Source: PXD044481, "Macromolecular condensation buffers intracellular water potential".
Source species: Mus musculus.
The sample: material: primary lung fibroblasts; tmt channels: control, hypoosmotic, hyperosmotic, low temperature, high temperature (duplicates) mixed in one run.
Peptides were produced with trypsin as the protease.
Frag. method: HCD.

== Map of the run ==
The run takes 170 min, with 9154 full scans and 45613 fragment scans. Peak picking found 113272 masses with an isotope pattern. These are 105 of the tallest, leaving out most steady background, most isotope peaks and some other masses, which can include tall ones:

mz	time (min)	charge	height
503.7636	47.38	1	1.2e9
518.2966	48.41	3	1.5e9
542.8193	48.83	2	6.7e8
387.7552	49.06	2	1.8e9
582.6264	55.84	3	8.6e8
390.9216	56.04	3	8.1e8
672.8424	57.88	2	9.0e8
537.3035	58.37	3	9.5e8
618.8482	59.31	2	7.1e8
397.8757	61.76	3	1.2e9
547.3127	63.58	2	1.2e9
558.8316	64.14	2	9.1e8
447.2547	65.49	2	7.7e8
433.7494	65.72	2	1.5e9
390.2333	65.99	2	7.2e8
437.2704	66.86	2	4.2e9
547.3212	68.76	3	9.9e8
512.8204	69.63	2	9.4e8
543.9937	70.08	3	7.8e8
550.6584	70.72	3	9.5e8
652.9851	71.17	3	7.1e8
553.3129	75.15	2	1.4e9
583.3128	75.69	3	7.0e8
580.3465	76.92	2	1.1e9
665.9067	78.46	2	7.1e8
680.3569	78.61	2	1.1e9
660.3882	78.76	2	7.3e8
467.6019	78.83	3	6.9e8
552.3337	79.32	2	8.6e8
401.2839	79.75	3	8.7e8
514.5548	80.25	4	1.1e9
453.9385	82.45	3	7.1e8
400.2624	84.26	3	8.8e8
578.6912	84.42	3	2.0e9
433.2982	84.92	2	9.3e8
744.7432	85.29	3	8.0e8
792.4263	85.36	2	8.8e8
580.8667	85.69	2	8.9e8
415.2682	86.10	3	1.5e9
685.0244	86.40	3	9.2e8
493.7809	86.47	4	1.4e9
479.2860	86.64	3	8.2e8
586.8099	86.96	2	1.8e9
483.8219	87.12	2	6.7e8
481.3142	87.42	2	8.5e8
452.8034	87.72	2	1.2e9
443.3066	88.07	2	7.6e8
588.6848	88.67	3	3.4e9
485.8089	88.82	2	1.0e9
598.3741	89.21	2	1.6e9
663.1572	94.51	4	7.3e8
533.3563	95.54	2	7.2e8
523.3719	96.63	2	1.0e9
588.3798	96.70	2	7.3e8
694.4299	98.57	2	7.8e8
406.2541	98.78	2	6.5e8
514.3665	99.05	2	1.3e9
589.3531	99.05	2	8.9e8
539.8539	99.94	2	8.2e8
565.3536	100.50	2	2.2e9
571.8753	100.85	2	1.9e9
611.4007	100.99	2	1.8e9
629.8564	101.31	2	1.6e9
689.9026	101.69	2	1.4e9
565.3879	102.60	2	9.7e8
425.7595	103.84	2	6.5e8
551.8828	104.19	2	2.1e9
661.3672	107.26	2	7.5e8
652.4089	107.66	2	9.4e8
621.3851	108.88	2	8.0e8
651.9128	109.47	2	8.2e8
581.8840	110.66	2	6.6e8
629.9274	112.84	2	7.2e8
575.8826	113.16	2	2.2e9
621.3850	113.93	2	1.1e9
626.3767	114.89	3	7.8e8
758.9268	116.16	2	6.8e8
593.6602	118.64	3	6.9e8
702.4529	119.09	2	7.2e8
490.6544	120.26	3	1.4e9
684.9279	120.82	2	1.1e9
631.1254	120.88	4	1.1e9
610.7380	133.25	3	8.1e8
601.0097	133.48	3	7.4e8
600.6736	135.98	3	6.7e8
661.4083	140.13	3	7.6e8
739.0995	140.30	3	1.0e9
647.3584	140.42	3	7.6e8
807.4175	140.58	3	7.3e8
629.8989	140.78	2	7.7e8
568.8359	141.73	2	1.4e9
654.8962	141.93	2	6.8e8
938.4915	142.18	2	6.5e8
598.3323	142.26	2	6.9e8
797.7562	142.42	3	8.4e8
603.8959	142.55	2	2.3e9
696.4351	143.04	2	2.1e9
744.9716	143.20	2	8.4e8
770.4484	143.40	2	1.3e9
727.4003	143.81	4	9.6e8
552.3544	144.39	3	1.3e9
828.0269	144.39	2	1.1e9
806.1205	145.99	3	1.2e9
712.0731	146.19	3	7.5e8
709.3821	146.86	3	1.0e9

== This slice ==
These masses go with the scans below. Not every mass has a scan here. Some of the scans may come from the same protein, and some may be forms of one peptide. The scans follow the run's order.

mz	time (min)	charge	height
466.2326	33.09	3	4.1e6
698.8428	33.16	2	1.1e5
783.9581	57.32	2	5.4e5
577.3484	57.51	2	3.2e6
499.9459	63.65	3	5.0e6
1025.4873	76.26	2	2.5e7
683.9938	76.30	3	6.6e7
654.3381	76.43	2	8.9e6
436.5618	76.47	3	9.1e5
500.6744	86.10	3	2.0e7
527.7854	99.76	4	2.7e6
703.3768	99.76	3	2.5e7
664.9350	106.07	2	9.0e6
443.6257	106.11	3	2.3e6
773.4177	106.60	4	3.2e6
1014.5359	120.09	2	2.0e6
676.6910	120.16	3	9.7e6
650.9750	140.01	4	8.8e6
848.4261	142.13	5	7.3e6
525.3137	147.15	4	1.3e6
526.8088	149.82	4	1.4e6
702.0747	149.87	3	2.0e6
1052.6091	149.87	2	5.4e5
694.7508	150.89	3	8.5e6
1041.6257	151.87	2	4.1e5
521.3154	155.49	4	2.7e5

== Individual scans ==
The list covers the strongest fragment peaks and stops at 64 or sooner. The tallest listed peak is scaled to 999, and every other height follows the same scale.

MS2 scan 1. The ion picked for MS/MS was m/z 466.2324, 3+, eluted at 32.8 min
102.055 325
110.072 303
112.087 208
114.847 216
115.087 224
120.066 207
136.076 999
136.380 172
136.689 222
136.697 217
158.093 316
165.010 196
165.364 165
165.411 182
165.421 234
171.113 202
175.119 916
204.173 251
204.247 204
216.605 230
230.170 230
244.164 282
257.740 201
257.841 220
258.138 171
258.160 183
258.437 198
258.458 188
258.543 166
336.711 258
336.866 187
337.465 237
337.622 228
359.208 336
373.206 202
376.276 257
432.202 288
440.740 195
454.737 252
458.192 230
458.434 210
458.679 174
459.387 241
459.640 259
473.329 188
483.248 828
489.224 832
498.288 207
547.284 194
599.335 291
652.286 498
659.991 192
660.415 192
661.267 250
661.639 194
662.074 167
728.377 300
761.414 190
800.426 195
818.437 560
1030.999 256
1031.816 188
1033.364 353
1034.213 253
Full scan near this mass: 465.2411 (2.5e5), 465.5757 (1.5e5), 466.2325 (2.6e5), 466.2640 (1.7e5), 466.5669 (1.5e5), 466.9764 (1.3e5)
Putative peptide: [TMT6plex]-RETEYGPC[Carbamidomethyl]R (firm)
Protein: Insulin-like growth factor-binding protein 3 (Igfbp3, P47878)
Fragment assignments: 102.055 E immonium, 112.087 R-NH3 immonium, 136.076 Y immonium, 158.093 y1-NH3, 175.119 y1, 216.605 y3++, 230.170 intact tag, 258.160 b2++, 373.206 b4++, 432.202 y3, 454.737 b5++, 483.248 b6++, 489.224 y4, 498.288 b2-NH3, 599.335 b3-NH3, 652.286 y5, 728.377 b4-NH3

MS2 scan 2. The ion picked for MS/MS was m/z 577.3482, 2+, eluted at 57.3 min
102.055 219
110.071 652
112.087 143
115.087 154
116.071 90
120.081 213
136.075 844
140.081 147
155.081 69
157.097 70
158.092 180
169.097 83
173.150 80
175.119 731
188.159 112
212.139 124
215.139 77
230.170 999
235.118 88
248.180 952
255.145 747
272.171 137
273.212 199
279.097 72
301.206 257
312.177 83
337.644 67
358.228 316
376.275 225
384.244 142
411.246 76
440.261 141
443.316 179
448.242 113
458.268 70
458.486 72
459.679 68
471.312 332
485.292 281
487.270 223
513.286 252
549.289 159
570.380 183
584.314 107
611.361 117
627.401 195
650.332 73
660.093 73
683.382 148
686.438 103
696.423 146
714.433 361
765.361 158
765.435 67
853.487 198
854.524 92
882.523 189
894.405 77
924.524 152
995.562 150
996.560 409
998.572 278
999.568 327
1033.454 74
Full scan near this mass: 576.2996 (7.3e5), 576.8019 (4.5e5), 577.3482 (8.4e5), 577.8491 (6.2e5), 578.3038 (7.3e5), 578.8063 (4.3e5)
Putative peptide: [TMT6plex]-AGIVGSPAPR (firm)
Protein: Testis-specific Y-encoded-like protein 1 (Tspyl1, O88852)
Fragment assignments: 112.087 R-NH3 immonium, 158.092 y1-NH3, 175.119 y1, 230.170 intact tag, 255.145 y2-NH3, 272.171 y2, 273.212 a1, 301.206 b1, 358.228 b2, 440.261 y4, 443.316 a3, 471.312 b3, 570.380 b4, 584.314 y6, 627.401 b5, 683.382 y7, 686.438 a6, 696.423 b6-H2O, 714.433 b6, 853.487 y9, 854.524 a8, 882.523 b8

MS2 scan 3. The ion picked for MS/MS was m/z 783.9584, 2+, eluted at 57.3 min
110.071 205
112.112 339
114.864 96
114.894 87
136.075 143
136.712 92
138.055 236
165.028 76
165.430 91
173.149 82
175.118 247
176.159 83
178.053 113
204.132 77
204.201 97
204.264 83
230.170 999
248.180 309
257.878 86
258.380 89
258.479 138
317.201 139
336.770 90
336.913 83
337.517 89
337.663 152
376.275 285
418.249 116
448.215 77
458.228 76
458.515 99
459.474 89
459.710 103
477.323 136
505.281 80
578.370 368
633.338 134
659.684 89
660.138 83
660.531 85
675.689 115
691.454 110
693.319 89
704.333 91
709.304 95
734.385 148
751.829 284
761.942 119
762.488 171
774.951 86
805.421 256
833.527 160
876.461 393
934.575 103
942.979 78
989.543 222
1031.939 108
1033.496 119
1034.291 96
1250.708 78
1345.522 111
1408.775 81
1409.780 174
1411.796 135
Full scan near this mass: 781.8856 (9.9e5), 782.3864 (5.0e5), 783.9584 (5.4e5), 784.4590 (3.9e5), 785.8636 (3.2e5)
Putative peptide: [TMT6plex]-STSQTAAITTK[TMT6plex] (firm)
Protein: Serine/threonine-protein phosphatase 4 regulatory subunit 3A (Ppp4r3a, Q6P2K6)
Fragment assignments: 230.170 intact tag, 317.201 b1, 376.275 y1, 418.249 b2, 477.323 y2, 505.281 b3, 578.370 y3, 633.338 b4, 691.454 y4, 734.385 b5, 762.488 y5, 774.951 parent-H2O++, 805.421 b6, 833.527 y6, 876.461 b7, 934.575 y7, 989.543 b8, 1250.708 y10

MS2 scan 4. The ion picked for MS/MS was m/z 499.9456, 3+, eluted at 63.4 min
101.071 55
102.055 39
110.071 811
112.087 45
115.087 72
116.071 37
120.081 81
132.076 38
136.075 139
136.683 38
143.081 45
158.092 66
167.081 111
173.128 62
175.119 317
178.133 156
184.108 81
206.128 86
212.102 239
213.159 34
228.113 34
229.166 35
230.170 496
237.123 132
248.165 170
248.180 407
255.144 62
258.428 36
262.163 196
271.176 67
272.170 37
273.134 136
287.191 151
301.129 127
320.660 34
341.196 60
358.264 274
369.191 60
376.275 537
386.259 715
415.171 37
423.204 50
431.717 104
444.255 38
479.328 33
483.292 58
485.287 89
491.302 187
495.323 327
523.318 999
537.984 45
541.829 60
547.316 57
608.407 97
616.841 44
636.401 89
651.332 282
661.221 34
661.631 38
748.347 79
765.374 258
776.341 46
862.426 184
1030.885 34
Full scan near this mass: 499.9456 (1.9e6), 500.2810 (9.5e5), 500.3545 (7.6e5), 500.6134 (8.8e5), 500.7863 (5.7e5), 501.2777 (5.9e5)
Putative peptide: [TMT6plex]-GVHIPNC[Carbamidomethyl]DK[TMT6plex] (firm)
Protein: Insulin-like growth factor-binding protein 3 (Igfbp3, P47878)
Fragment assignments: 110.071 H immonium, 184.108 internal PN-CO, 212.102 internal PN, 230.170 intact tag, 262.163 b3++, 287.191 b1, 358.264 a2, 376.275 y1, 386.259 b2, 423.204 y5-NH3++, 431.717 y5++, 491.302 y2, 495.323 a3, 523.318 b3, 608.407 a4, 636.401 b4, 651.332 y3, 748.347 y4-NH3, 765.374 y4, 862.426 y5

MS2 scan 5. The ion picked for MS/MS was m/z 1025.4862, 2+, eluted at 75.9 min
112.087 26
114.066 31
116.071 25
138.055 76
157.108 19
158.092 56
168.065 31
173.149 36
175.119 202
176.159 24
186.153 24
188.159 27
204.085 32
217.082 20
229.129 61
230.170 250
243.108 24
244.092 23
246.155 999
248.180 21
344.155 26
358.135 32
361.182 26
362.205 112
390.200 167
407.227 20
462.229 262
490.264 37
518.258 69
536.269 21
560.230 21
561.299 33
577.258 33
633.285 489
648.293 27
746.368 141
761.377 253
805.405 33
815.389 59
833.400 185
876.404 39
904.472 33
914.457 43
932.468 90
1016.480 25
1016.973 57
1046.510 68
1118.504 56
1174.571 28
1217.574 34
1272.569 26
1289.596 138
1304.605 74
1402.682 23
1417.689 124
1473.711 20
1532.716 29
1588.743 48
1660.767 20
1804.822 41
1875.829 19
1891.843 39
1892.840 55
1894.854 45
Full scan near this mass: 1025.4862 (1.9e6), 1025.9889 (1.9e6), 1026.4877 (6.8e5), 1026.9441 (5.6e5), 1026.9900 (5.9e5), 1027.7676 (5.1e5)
Putative peptide: [TMT6plex]-C[Carbamidomethyl]QDLSVNQDLADTDAR (firm)
Protein: Annexin A1 (Anxa1, P10107)
Fragment assignments: 112.087 R-NH3 immonium, 157.108 y1-H2O, 158.092 y1-NH3, 175.119 y1, 217.082 internal DT, 229.129 y2-NH3, 230.170 intact tag, 243.108 internal NQ, 244.092 internal QD, 246.155 y2, 344.155 y3-NH3, 358.135 internal NQD, 361.182 y3, 362.205 a1, 390.200 b1, 462.229 y4, 490.264 a2, 518.258 b2, 560.230 y5-NH3, 577.258 y5, 633.285 b3, 648.293 y6, 746.368 b4, 761.377 y7, 805.405 a5, 815.389 b5-H2O, 833.400 b5, 876.404 y8, 904.472 a6, 914.457 b6-H2O, 932.468 b6, 1016.480 parent-H2O++, 1016.973 parent-NH3++, 1046.510 b7, 1118.504 y10, 1174.571 b8, 1217.574 y11, 1272.569 b9-NH3, 1289.596 b9, 1304.605 y12, 1402.682 b10, 1417.689 y13, 1473.711 b11, 1532.716 y14, 1588.743 b12, 1660.767 y15, 1804.822 b14

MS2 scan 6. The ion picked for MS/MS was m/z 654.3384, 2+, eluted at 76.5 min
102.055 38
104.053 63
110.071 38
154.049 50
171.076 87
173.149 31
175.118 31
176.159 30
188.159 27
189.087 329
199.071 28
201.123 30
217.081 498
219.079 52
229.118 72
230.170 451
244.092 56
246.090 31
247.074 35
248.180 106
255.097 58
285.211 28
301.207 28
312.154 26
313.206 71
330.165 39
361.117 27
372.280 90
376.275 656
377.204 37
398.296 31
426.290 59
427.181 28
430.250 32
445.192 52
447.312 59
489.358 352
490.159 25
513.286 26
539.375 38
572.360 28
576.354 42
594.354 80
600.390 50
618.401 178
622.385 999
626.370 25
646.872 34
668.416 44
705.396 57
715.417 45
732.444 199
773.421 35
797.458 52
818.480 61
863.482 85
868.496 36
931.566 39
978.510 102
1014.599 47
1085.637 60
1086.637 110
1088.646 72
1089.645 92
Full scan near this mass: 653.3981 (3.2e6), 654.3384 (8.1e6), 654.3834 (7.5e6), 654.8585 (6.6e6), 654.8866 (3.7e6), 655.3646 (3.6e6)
Putative peptide: SEIDMNEIK[TMT6plex] (firm)
Protein: Annexin A1 (Anxa1, P10107)
Fragment assignments: 102.055 E immonium, 104.053 M immonium, 189.087 a2, 199.071 b2-H2O, 201.123 internal ID-CO, 217.081 b2, 219.079 internal DM-CO, 229.118 internal ID, 230.170 intact tag, 244.092 internal NE, 246.090 internal MN, 247.074 internal DM, 312.154 b3-H2O, 330.165 b3, 361.117 internal DMN, 376.275 y1, 427.181 b4-H2O, 445.192 b4, 489.358 y2, 490.159 internal DMNE, 600.390 y3-H2O, 618.401 y3, 715.417 y4-NH3, 732.444 y4, 863.482 y5, 978.510 y6

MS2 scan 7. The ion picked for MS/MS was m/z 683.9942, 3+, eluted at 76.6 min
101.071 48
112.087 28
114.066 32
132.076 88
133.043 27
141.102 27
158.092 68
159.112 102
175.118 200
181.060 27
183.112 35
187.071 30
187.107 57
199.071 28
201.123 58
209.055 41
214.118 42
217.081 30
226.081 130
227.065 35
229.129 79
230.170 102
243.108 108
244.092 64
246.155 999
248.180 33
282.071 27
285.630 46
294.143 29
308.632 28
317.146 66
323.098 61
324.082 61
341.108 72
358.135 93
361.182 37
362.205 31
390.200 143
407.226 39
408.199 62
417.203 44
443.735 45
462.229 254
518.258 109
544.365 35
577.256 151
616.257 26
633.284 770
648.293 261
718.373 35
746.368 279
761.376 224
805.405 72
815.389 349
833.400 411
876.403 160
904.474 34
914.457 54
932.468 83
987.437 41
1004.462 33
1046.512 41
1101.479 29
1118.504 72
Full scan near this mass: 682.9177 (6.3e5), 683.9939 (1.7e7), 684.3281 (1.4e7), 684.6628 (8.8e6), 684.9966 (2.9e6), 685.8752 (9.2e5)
Same neutral mass as scan 5, in a different charge state. Recurring here: that scan's y2, y3, y4, y5, y6, y7, y8 and y10.
Putative peptide: [TMT6plex]-C[Carbamidomethyl]QDLSVNQDLADTDAR (firm)
Protein: Annexin A1 (Anxa1, P10107)
Fragment assignments: 101.071 Q immonium, 112.087 R-NH3 immonium, 133.043 C(cam) immonium, 158.092 y1-NH3, 159.112 internal SV-CO, 175.118 y1, 183.112 internal LS-H2O, 187.071 internal AD, 187.107 internal SV, 199.071 internal DT-H2O, 201.123 internal LS, 214.118 internal VN, 217.081 internal DT, 229.129 y2-NH3, 230.170 intact tag, 243.108 internal NQ, 244.092 internal QD, 246.155 y2, 358.135 internal NQD, 361.182 y3, 362.205 a1, 390.200 b1, 462.229 y4, 518.258 b2, 577.256 y5, 616.257 b3-NH3, 633.284 b3, 648.293 y6, 718.373 a4, 746.368 b4, 761.376 y7, 805.405 a5, 815.389 b5-H2O, 833.400 b5, 876.403 y8, 904.474 a6, 914.457 b6-H2O, 932.468 b6, 987.437 y9-NH3, 1004.462 y9, 1046.512 b7, 1101.479 y10-NH3, 1118.504 y10

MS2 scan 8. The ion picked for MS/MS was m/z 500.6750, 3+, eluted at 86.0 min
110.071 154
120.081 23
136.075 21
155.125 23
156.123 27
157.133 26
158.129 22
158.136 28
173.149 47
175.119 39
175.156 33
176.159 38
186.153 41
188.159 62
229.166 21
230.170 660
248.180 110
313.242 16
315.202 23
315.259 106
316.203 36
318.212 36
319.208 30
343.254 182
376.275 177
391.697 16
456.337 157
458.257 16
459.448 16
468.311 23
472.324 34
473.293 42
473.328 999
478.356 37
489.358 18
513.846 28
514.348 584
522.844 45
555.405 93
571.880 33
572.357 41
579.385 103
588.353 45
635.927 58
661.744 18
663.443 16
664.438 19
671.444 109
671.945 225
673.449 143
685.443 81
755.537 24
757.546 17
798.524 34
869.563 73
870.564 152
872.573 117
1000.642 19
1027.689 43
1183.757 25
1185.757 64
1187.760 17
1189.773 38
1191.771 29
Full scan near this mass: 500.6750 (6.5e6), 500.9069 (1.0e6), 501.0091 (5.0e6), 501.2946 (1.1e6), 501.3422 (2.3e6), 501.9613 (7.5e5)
Putative peptide: [TMT6plex]-LLVK[TMT6plex]DPK[TMT6plex] (firm)
Protein: Death-associated protein kinase 3 (Dapk3, O54784) (or a close relative)
Fragment assignments: 230.170 intact tag, 315.259 a1, 343.254 b1, 376.275 y1, 456.337 b2, 473.293 internal K[TMT6plex]D, 473.328 y2, 514.348 b5++, 522.844 y5++, 555.405 b3, 572.357 internal VK[TMT6plex]D, 579.385 y6++, 588.353 y3, 685.443 internal LVK[TMT6plex]D, 1027.689 b5

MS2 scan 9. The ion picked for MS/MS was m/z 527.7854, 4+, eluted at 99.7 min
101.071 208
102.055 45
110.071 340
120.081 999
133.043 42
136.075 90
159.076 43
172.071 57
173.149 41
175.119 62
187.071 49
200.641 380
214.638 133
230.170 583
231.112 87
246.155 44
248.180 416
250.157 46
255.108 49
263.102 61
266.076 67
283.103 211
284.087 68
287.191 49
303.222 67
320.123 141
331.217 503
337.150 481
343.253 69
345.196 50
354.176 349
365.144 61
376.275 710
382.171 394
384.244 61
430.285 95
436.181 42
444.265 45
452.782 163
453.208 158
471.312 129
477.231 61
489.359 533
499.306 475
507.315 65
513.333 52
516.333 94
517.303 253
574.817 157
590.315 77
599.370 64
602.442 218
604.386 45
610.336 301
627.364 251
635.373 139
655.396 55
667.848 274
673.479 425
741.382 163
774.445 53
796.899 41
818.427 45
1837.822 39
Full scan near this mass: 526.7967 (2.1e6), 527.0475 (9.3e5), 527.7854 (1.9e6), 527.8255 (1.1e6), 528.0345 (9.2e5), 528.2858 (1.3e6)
Putative peptide: [TMT6plex]-TPAQFDADELRGAMK[TMT6plex] (firm)
Protein: Annexin A1 (Anxa1, P10107)
Fragment assignments: 101.071 Q immonium, 102.055 E immonium, 120.081 F immonium, 159.076 internal DA-CO, 187.071 internal DA, 230.170 intact tag, 263.102 internal FD, 303.222 a1, 331.217 b1, 376.275 y1, 444.265 y6-NH3++, 452.782 y6++, 471.312 a3, 499.306 b3, 507.315 y2, 517.303 y7++, 574.817 y8++, 599.370 a4, 610.336 y9++, 627.364 b4, 635.373 y4, 667.848 y10++, 741.382 y11++, 796.899 y12-NH3++

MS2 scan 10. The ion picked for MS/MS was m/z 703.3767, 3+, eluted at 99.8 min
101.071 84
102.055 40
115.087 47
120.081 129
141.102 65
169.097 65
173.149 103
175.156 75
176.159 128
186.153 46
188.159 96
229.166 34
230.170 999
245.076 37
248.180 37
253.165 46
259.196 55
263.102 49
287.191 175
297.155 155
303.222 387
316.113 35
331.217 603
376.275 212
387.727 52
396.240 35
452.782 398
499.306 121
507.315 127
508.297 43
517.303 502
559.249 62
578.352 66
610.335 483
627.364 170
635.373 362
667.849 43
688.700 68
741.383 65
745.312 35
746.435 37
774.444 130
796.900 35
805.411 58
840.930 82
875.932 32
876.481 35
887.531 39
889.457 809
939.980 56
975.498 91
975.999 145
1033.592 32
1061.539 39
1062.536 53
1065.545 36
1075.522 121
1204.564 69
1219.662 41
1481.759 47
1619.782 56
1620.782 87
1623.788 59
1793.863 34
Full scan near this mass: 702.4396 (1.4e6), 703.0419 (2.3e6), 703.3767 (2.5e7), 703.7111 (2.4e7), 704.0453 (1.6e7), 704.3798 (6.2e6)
Same neutral mass as scan 9, in a different charge state and at about the same time. Recurring here: that scan's y1, y2, y4, y6++, y7++, y9++, y10++ and y11++.
Putative peptide: [TMT6plex]-TPAQFDADELRGAMK[TMT6plex] (firm)
Protein: Annexin A1 (Anxa1, P10107)
Fragment assignments: 101.071 Q immonium, 102.055 E immonium, 120.081 F immonium, 141.102 internal PA-CO, 169.097 internal PA, 230.170 intact tag, 245.076 internal DE, 263.102 internal FD, 297.155 internal PAQ, 303.222 a1, 316.113 internal ADE, 331.217 b1, 376.275 y1, 387.727 y5-NH3++, 396.240 y5++, 452.782 y6++, 499.306 b3, 507.315 y2, 508.297 y7-H2O++, 517.303 y7++, 559.249 internal PAQFD, 578.352 y3, 610.335 y9++, 627.364 b4, 635.373 y4, 667.849 y10++, 741.383 y11++, 796.900 y12-NH3++, 805.411 y12++, 840.930 y13++, 887.531 y6-NH3, 889.457 b6, 1033.592 y7, 1075.522 b8, 1204.564 b9, 1219.662 y9, 1481.759 y11

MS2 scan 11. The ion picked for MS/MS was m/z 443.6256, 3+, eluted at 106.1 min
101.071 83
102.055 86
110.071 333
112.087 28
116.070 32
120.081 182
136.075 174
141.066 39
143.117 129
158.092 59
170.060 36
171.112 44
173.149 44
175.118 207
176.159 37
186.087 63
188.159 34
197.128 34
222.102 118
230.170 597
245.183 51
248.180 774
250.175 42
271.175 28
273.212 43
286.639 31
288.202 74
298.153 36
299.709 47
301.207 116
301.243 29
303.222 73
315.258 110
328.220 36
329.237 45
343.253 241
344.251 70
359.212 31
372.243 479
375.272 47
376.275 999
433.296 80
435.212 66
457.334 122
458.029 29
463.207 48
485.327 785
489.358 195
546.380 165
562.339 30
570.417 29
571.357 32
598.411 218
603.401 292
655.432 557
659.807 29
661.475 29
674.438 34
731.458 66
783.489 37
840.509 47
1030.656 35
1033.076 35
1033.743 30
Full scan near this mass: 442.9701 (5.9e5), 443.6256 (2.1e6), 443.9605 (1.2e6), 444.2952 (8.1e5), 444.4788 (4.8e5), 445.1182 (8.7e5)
Putative peptide: [TMT6plex]-AALLGAGGLK[TMT6plex] (firm)
Protein: Death-associated protein kinase 3 (Dapk3, O54784)
Fragment assignments: 143.117 internal LG-CO, 171.112 internal LG, 186.087 internal GAG, 230.170 intact tag, 245.183 y2++, 273.212 a1, 301.207 b1, 344.251 a2, 372.243 b2, 376.275 y1, 457.334 a3, 485.327 b3, 489.358 y2, 546.380 y3, 570.417 a4, 598.411 b4, 603.401 y4, 655.432 b5, 674.438 y5, 731.458 y6, 783.489 b7, 840.509 b8

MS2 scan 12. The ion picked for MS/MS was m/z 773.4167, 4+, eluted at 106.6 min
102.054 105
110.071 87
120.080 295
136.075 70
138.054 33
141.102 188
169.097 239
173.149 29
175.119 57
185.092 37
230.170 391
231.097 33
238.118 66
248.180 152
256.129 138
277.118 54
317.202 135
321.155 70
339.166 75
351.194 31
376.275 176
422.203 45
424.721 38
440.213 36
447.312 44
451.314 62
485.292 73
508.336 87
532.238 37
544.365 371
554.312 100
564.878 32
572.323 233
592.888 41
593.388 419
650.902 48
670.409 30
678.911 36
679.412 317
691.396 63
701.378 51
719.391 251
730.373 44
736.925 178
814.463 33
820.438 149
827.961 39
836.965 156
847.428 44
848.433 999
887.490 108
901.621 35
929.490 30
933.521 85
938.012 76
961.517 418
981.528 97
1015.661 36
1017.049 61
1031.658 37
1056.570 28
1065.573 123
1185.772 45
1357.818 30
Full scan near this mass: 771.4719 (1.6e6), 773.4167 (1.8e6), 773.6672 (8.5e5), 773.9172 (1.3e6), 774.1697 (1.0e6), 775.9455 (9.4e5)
Putative peptide: [TMT6plex]-SPASFEIPASTTEADGDGLNK[TMT6plex]PAK[TMT6plex] (firm)
Protein: Transforming acidic coiled-coil-containing protein 2 (Tacc2, Q9JJG0)
Fragment assignments: 102.054 E immonium, 120.080 F immonium, 141.102 internal PA-CO, 169.097 internal PA, 230.170 intact tag, 231.097 internal TE, 238.118 internal PAS-H2O, 256.129 internal PAS, 277.118 internal FE, 317.202 b1, 376.275 y1, 447.312 y2, 451.314 y4++, 485.292 b3, 508.336 y5++, 532.238 internal PASFE, 544.365 y3, 554.312 b4-H2O, 564.878 y6++, 572.323 b4, 593.388 y7++, 650.902 y8++, 670.409 y9-H2O++, 679.412 y9++, 691.396 a5, 701.378 b5-H2O, 719.391 b5, 736.925 y10++, 820.438 a6, 827.961 y12-H2O++, 836.965 y12++, 848.433 b6, 887.490 y13++, 901.621 y4, 933.521 a7, 938.012 y14++, 961.517 b7, 981.528 y15++, 1015.661 y5, 1017.049 y16++, 1056.570 y17-H2O++, 1065.573 y17++, 1185.772 y7, 1357.818 y9

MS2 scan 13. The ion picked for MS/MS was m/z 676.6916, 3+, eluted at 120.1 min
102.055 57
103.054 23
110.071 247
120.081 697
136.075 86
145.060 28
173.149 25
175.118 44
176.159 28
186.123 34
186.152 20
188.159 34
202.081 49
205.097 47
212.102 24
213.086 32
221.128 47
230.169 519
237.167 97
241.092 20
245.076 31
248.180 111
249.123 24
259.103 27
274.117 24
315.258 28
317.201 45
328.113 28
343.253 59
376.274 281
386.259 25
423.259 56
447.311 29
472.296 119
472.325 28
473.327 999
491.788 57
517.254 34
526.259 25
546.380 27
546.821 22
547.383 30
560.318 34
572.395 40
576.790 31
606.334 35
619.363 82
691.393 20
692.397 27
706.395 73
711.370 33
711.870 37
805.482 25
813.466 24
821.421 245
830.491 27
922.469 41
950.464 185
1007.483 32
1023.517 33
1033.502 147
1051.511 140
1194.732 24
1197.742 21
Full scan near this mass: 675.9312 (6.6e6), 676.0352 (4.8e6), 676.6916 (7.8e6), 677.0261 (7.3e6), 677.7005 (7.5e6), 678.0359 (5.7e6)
Putative peptide: [TMT6plex]-LEFSDETFGSNVPK[TMT6plex] (firm)
Protein: Elongation factor G, mitochondrial (Gfm1, Q8K0D5)
Fragment assignments: 102.055 E immonium, 120.081 F immonium, 145.060 internal GS, 202.081 internal SN, 205.097 internal FG, 221.128 internal TF-CO, 230.169 intact tag, 237.167 y2++, 241.092 internal GSN-H2O, 245.076 internal DE, 249.123 internal TF, 259.103 internal GSN, 315.258 a1, 343.253 b1, 376.274 y1, 472.296 b2, 473.327 y2, 572.395 y3, 619.363 b3, 706.395 b4, 813.466 y6-NH3, 821.421 b5, 830.491 y6, 922.469 a6, 950.464 b6, 1023.517 a7, 1033.502 b7-H2O, 1051.511 b7

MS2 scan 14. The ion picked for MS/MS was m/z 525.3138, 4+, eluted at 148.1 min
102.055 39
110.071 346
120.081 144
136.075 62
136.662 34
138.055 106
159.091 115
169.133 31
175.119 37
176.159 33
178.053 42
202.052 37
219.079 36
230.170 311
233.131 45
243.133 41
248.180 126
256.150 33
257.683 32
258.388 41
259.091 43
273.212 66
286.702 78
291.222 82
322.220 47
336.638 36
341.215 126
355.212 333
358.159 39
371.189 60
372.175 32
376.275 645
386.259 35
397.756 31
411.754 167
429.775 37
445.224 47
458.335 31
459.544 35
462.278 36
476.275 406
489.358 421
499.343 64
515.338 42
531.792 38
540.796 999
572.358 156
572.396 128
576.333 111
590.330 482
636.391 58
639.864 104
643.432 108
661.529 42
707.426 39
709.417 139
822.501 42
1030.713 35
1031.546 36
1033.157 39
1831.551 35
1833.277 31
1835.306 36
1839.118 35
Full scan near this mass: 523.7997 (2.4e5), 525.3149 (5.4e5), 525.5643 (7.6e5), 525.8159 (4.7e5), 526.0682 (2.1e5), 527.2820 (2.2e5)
Putative peptide: [TMT6plex]-ALTGHLEEVVLAM[Oxidation]LK[TMT6plex] (firm)
Protein: Annexin A1 (Anxa1, P10107)
Fragment assignments: 102.055 E immonium, 110.071 H immonium, 219.079 internal AM[Oxidation], 230.170 intact tag, 243.133 internal LE, 259.091 internal EE, 273.212 a1, 355.212 b5++, 358.159 internal EEV, 372.175 internal LEE, 376.275 y1, 411.754 b6++, 476.275 b7++, 489.358 y2, 515.338 b3, 531.792 b8-H2O++, 540.796 b8++, 572.358 b4, 572.396 y3-CH4SO, 590.330 b9++, 636.391 y3, 639.864 b10++, 643.432 y4-CH4SO, 707.426 y4, 709.417 b5, 822.501 b6

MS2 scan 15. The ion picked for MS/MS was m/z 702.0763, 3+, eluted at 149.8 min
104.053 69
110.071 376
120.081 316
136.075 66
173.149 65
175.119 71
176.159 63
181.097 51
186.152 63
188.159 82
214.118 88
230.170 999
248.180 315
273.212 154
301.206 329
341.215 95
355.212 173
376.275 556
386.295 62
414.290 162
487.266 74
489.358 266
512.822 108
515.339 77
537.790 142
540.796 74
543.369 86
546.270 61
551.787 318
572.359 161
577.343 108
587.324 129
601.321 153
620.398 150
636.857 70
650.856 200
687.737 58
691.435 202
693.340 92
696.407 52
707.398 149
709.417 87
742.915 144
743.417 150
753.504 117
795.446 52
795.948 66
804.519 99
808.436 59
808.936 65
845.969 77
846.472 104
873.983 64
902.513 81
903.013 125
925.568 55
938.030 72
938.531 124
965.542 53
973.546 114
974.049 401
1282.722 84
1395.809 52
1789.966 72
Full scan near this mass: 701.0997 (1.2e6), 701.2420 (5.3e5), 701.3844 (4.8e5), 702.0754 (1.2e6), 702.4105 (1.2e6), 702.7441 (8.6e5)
Relative to scan 14, this peptide measures about 5.98 Da heavier. The peaks in common include scan 14's b3, b4, b5, b5++, y1 and y2.
Putative peptide: [TMT6plex]-ALTGHLEEVVLAMLK[TMT6plex] plus a sodium ion in place of a proton (+21.982 Da), site not determined (good)
Protein: Annexin A1 (Anxa1, P10107)
Fragment assignments: 104.053 M immonium, 110.071 H immonium, 230.170 intact tag, 273.212 a1, 301.206 b1, 355.212 b5++, 376.275 y1, 386.295 a2, 414.290 b2, 489.358 y2, 515.339 b3, 551.787 b8++, 572.359 b4, 577.343 y8++, 601.321 b9++, 620.398 y3, 650.856 b10++, 691.435 y4, 696.407 parent-NH3+++, 707.398 b11++, 709.417 b5, 742.915 b12++, 743.417 b12++ M+1, 795.446 y12++, 795.948 y12++ M+1, 804.519 y5, 808.436 b13++, 808.936 b13++ M+1, 845.969 y13++, 846.472 y13++ M+1, 902.513 y14++, 903.013 y14++ M+1, 1282.722 y9, 1395.809 y10

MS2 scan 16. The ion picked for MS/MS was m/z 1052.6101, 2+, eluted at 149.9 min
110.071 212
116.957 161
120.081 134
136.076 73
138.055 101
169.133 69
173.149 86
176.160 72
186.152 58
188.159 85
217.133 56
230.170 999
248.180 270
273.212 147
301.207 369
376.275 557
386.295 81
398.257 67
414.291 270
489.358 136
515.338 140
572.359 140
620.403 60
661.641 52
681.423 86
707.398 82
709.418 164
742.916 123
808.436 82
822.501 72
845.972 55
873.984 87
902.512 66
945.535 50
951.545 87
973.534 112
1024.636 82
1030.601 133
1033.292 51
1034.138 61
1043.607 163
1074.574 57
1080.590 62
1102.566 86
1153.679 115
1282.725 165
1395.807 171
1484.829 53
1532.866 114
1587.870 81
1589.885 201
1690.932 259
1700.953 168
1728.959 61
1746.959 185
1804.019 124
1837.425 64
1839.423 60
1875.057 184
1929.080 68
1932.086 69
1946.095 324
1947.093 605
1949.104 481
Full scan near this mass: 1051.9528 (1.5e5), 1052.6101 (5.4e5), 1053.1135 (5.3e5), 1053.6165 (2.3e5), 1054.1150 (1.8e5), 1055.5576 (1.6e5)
The same neutral mass as scan 15, at another charge and at about the same time. Shared peaks include scan 15's b13++, y1, y2, y3, y9, y10, y13++ and y14++.
Putative peptide: [TMT6plex]-ALTGHLEEVVLAMLK[TMT6plex] plus a sodium ion in place of a proton (+21.982 Da), site not determined (good)
Protein: Annexin A1 (Anxa1, P10107)
Fragment assignments: 110.071 H immonium, 230.170 intact tag, 273.212 a1, 301.207 b1, 376.275 y1, 386.295 a2, 414.291 b2, 489.358 y2, 515.338 b3, 572.359 b4, 620.403 y3, 681.423 a5, 707.398 b11++, 709.418 b5, 742.916 b12++, 808.436 b13++, 822.501 b6, 845.972 y13++, 902.512 y14++, 951.545 b7, 1043.607 parent-H2O++, 1074.574 a8, 1102.566 b8, 1153.679 y8, 1282.725 y9, 1395.807 y10, 1484.829 b12, 1532.866 y11, 1589.885 y12, 1690.932 y13, 1700.953 a14, 1728.959 b14, 1804.019 y14

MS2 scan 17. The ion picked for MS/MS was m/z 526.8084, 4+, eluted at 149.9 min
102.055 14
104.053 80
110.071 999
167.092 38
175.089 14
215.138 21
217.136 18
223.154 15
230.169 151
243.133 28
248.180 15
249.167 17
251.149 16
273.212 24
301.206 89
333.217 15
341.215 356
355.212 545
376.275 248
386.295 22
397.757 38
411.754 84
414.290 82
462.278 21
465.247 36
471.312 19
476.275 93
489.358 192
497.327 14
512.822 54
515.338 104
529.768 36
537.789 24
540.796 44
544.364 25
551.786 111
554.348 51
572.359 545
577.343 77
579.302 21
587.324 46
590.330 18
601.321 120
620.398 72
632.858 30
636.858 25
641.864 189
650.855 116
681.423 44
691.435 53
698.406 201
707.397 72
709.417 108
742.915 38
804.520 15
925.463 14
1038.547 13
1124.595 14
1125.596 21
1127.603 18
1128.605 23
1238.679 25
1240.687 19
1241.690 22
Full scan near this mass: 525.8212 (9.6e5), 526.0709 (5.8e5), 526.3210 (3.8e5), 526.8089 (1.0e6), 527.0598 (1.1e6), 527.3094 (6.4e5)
The same neutral mass as scan 16, in a different charge state and at about the same time. Shared peaks include scan 16's b3, b4, b5, b11++, b12++, y1, y2 and y3.
Putative peptide: [TMT6plex]-ALTGHLEEVVLAMLK[TMT6plex] + a sodium ion in place of a proton (+21.982 Da) (site open) (good)
Protein: Annexin A1 (Anxa1, P10107)
Fragment assignments: 102.055 E immonium, 104.053 M immonium, 110.071 H immonium, 215.138 internal LT, 223.154 internal HL-CO, 230.169 intact tag, 243.133 internal LE, 251.149 internal HL, 273.212 a1, 301.206 b1, 355.212 b5++, 376.275 y1, 386.295 a2, 411.754 b6++, 414.290 b2, 476.275 b7++, 489.358 y2, 497.327 b3-H2O, 515.338 b3, 544.364 a4, 551.786 b8++, 554.348 b4-H2O, 572.359 b4, 577.343 y8++, 601.321 b9++, 620.398 y3, 632.858 y9-H2O++, 641.864 y9++, 650.855 b10++, 681.423 a5, 691.435 y4, 698.406 y10++, 707.397 b11++, 709.417 b5, 742.915 b12++, 804.520 y5

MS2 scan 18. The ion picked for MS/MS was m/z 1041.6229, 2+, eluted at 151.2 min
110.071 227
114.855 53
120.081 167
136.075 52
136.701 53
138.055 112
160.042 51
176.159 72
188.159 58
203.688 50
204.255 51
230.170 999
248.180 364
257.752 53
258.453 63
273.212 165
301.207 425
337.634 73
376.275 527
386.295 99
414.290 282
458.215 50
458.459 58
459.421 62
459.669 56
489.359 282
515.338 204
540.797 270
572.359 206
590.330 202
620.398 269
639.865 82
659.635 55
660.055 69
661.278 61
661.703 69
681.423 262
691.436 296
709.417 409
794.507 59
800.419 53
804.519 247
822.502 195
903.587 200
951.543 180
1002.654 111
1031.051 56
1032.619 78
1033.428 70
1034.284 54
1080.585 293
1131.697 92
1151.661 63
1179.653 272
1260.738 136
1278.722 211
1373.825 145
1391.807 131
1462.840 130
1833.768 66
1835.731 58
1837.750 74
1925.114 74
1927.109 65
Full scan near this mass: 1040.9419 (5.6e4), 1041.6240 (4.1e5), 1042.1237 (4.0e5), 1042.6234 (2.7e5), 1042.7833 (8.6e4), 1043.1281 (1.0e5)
Relative to scan 14, the neutral mass is about 15.99 Da lighter. The peaks in common include that scan's b4, b5, b6, b8++, b9++, b10++, y1 and y2. Moved by the same mass: that scan's y3 to 620.398, y4 to 691.436.
Putative peptide: [TMT6plex]-ALTGHLEEVVLAMLK[TMT6plex] (firm)
Protein: Annexin A1 (Anxa1, P10107)
Fragment assignments: 110.071 H immonium, 230.170 intact tag, 273.212 a1, 301.207 b1, 376.275 y1, 386.295 a2, 414.290 b2, 489.359 y2, 515.338 b3, 540.797 b8++, 572.359 b4, 590.330 b9++, 620.398 y3, 639.865 b10++, 681.423 a5, 691.436 y4, 709.417 b5, 794.507 a6, 804.519 y5, 822.502 b6, 903.587 y6, 951.543 b7, 1002.654 y7, 1032.619 parent-H2O++, 1080.585 b8, 1131.697 y8, 1151.661 a9, 1179.653 b9, 1260.738 y9, 1278.722 b10, 1373.825 y10, 1391.807 b11, 1462.840 b12

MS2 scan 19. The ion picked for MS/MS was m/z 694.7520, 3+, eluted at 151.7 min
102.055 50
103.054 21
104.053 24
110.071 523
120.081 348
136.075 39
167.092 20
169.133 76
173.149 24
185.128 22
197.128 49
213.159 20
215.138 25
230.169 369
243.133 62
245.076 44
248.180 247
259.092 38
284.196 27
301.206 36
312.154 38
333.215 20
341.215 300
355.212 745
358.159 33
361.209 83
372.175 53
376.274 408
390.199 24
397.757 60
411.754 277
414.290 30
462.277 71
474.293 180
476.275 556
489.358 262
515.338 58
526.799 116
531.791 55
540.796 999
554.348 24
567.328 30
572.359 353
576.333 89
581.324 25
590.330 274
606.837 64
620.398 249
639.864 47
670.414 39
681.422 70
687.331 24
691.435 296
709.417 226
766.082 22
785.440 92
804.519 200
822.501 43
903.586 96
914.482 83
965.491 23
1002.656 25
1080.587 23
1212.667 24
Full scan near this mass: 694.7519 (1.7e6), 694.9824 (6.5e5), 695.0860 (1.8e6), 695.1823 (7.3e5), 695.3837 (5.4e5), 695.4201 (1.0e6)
The same neutral mass as scan 18, at another charge. The peaks in common include that scan's b10++, y1, y2, y3, y4, y5, y6 and y7.
Putative peptide: [TMT6plex]-ALTGHLEEVVLAMLK[TMT6plex] (firm)
Protein: Annexin A1 (Anxa1, P10107)
Fragment assignments: 102.055 E immonium, 104.053 M immonium, 110.071 H immonium, 185.128 internal LA, 197.128 internal LT-H2O, 213.159 internal VL, 215.138 internal LT, 230.169 intact tag, 243.133 internal LE, 259.092 internal EE, 284.196 internal VLA, 301.206 b1, 355.212 b5++, 358.159 internal EEV, 372.175 internal LEE, 376.274 y1, 411.754 b6++, 414.290 b2, 476.275 b7++, 489.358 y2, 515.338 b3, 531.791 b8-H2O++, 540.796 b8++, 554.348 b4-H2O, 572.359 b4, 581.324 b9-H2O++, 590.330 b9++, 620.398 y3, 639.864 b10++, 681.422 a5, 691.435 y4, 709.417 b5, 804.519 y5, 822.501 b6, 903.586 y6, 1002.656 y7, 1080.587 b8

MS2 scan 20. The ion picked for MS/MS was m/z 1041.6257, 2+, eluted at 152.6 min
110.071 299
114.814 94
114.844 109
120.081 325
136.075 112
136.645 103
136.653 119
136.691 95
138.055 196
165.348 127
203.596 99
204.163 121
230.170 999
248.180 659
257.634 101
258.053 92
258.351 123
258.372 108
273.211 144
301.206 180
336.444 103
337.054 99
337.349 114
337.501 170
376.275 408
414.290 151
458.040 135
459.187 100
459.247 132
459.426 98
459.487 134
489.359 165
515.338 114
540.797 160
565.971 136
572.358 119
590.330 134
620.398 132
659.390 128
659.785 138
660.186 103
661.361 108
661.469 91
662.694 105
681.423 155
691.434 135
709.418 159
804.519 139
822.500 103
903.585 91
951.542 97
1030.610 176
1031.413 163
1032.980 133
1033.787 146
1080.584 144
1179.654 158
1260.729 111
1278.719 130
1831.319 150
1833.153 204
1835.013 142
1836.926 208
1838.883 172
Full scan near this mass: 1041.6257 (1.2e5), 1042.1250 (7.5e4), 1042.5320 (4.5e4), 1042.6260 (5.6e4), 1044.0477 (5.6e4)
Same neutral mass as scan 19, in a different charge state. The peaks in common include scan 19's b8++, b9++, y1, y2, y3, y4, y5 and y6.
Putative peptide: [TMT6plex]-ALTGHLEEVVLAMLK[TMT6plex] (firm)
Protein: Annexin A1 (Anxa1, P10107)
Fragment assignments: 110.071 H immonium, 230.170 intact tag, 273.211 a1, 301.206 b1, 376.275 y1, 414.290 b2, 489.359 y2, 515.338 b3, 540.797 b8++, 572.358 b4, 590.330 b9++, 620.398 y3, 681.423 a5, 691.434 y4, 709.418 b5, 804.519 y5, 822.500 b6, 903.585 y6, 951.542 b7, 1080.584 b8, 1179.654 b9, 1260.729 y9, 1278.719 b10

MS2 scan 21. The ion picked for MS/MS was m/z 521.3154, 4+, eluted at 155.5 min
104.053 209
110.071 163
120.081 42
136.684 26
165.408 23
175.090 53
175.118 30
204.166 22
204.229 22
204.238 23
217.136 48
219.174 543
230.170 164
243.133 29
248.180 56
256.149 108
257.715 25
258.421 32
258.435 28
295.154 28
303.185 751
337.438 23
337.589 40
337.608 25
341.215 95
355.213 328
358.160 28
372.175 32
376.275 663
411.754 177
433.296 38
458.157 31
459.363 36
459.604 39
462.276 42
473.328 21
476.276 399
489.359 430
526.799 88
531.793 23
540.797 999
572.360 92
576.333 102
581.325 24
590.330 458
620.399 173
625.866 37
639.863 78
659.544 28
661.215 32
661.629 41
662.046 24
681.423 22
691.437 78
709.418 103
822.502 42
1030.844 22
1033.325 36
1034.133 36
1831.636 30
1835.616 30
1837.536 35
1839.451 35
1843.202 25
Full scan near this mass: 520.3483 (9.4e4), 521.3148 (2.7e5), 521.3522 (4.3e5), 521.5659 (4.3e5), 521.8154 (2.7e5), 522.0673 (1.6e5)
The same neutral mass as scan 18, in a different charge state, but 4 min later. The peaks in common include that scan's b6, b8++, b9++, b10++, y1, y2, y3 and y4.
Putative peptide: [TMT6plex]-ALTGHLEEVVLAMLK[TMT6plex] (firm)
Protein: Annexin A1 (Anxa1, P10107)
Fragment assignments: 104.053 M immonium, 110.071 H immonium, 230.170 intact tag, 243.133 internal LE, 355.213 b5++, 358.160 internal EEV, 372.175 internal LEE, 376.275 y1, 411.754 b6++, 476.276 b7++, 489.359 y2, 531.793 b8-H2O++, 540.797 b8++, 572.360 b4, 581.325 b9-H2O++, 590.330 b9++, 620.399 y3, 639.863 b10++, 681.423 a5, 691.437 y4, 709.418 b5, 822.502 b6

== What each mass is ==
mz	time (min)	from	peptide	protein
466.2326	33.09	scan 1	[TMT6plex]-RETEYGPC[Carbamidomethyl]R	Igfbp3
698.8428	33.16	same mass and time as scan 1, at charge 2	[TMT6plex]-RETEYGPC[Carbamidomethyl]R	Igfbp3
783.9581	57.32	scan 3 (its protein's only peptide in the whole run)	[TMT6plex]-STSQTAAITTK[TMT6plex]	Ppp4r3a (rests on one peptide)
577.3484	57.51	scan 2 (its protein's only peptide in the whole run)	[TMT6plex]-AGIVGSPAPR	Tspyl1 (rests on one peptide)
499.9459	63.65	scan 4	[TMT6plex]-GVHIPNC[Carbamidomethyl]DK[TMT6plex]	Igfbp3
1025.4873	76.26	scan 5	[TMT6plex]-C[Carbamidomethyl]QDLSVNQDLADTDAR	Anxa1
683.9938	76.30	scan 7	[TMT6plex]-C[Carbamidomethyl]QDLSVNQDLADTDAR	Anxa1
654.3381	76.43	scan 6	SEIDMNEIK[TMT6plex]	Anxa1
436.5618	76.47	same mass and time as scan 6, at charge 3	SEIDMNEIK[TMT6plex]	Anxa1
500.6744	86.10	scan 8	[TMT6plex]-LLVK[TMT6plex]DPK[TMT6plex]	Dapk3 (or a close relative)
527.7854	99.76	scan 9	[TMT6plex]-TPAQFDADELRGAMK[TMT6plex]	Anxa1
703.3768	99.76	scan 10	[TMT6plex]-TPAQFDADELRGAMK[TMT6plex]	Anxa1
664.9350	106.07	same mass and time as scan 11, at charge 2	[TMT6plex]-AALLGAGGLK[TMT6plex]	Dapk3
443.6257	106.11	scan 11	[TMT6plex]-AALLGAGGLK[TMT6plex]	Dapk3
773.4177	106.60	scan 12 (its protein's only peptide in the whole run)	[TMT6plex]-SPASFEIPASTTEADGDGLNK[TMT6plex]PAK[TMT6plex]	Tacc2 (rests on one peptide)
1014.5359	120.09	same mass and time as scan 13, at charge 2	[TMT6plex]-LEFSDETFGSNVPK[TMT6plex]	Gfm1
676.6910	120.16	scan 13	[TMT6plex]-LEFSDETFGSNVPK[TMT6plex]	Gfm1
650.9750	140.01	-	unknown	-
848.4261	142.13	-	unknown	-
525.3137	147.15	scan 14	[TMT6plex]-ALTGHLEEVVLAM[Oxidation]LK[TMT6plex]	Anxa1
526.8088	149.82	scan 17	[TMT6plex]-ALTGHLEEVVLAMLK[TMT6plex] with a sodium ion in place of a proton (+21.982 Da); the site is not settled	Anxa1
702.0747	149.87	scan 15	[TMT6plex]-ALTGHLEEVVLAMLK[TMT6plex] plus a sodium ion in place of a proton (+21.982 Da), site not determined	Anxa1
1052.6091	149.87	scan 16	[TMT6plex]-ALTGHLEEVVLAMLK[TMT6plex] with a sodium ion in place of a proton (+21.982 Da) (unlocalised)	Anxa1
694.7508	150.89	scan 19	[TMT6plex]-ALTGHLEEVVLAMLK[TMT6plex]	Anxa1
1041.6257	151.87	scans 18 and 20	[TMT6plex]-ALTGHLEEVVLAMLK[TMT6plex]	Anxa1
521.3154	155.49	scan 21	[TMT6plex]-ALTGHLEEVVLAMLK[TMT6plex]	Anxa1

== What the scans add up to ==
- Scans 1 and 4: 2 peptides of Insulin-like growth factor-binding protein 3 (Igfbp3, P47878). These scans cover residues 207-215 and 235-243 of its 292 residues.
- Scans 5, 6, 7, 9, 10, 14, 15, 16, 17, 18, 19, 20 and 21: 4 peptides of Annexin A1 (Anxa1, P10107). These scans cover residues 99-128, 189-204 and 304-312 of its 346 residues.
- Scans 8 and 11: 2 peptides of Death-associated protein kinase 3 (Dapk3, O54784). These scans cover residues 255-261 and 396-405 of its 448 residues. 1 of the peptides could also come from a close relative.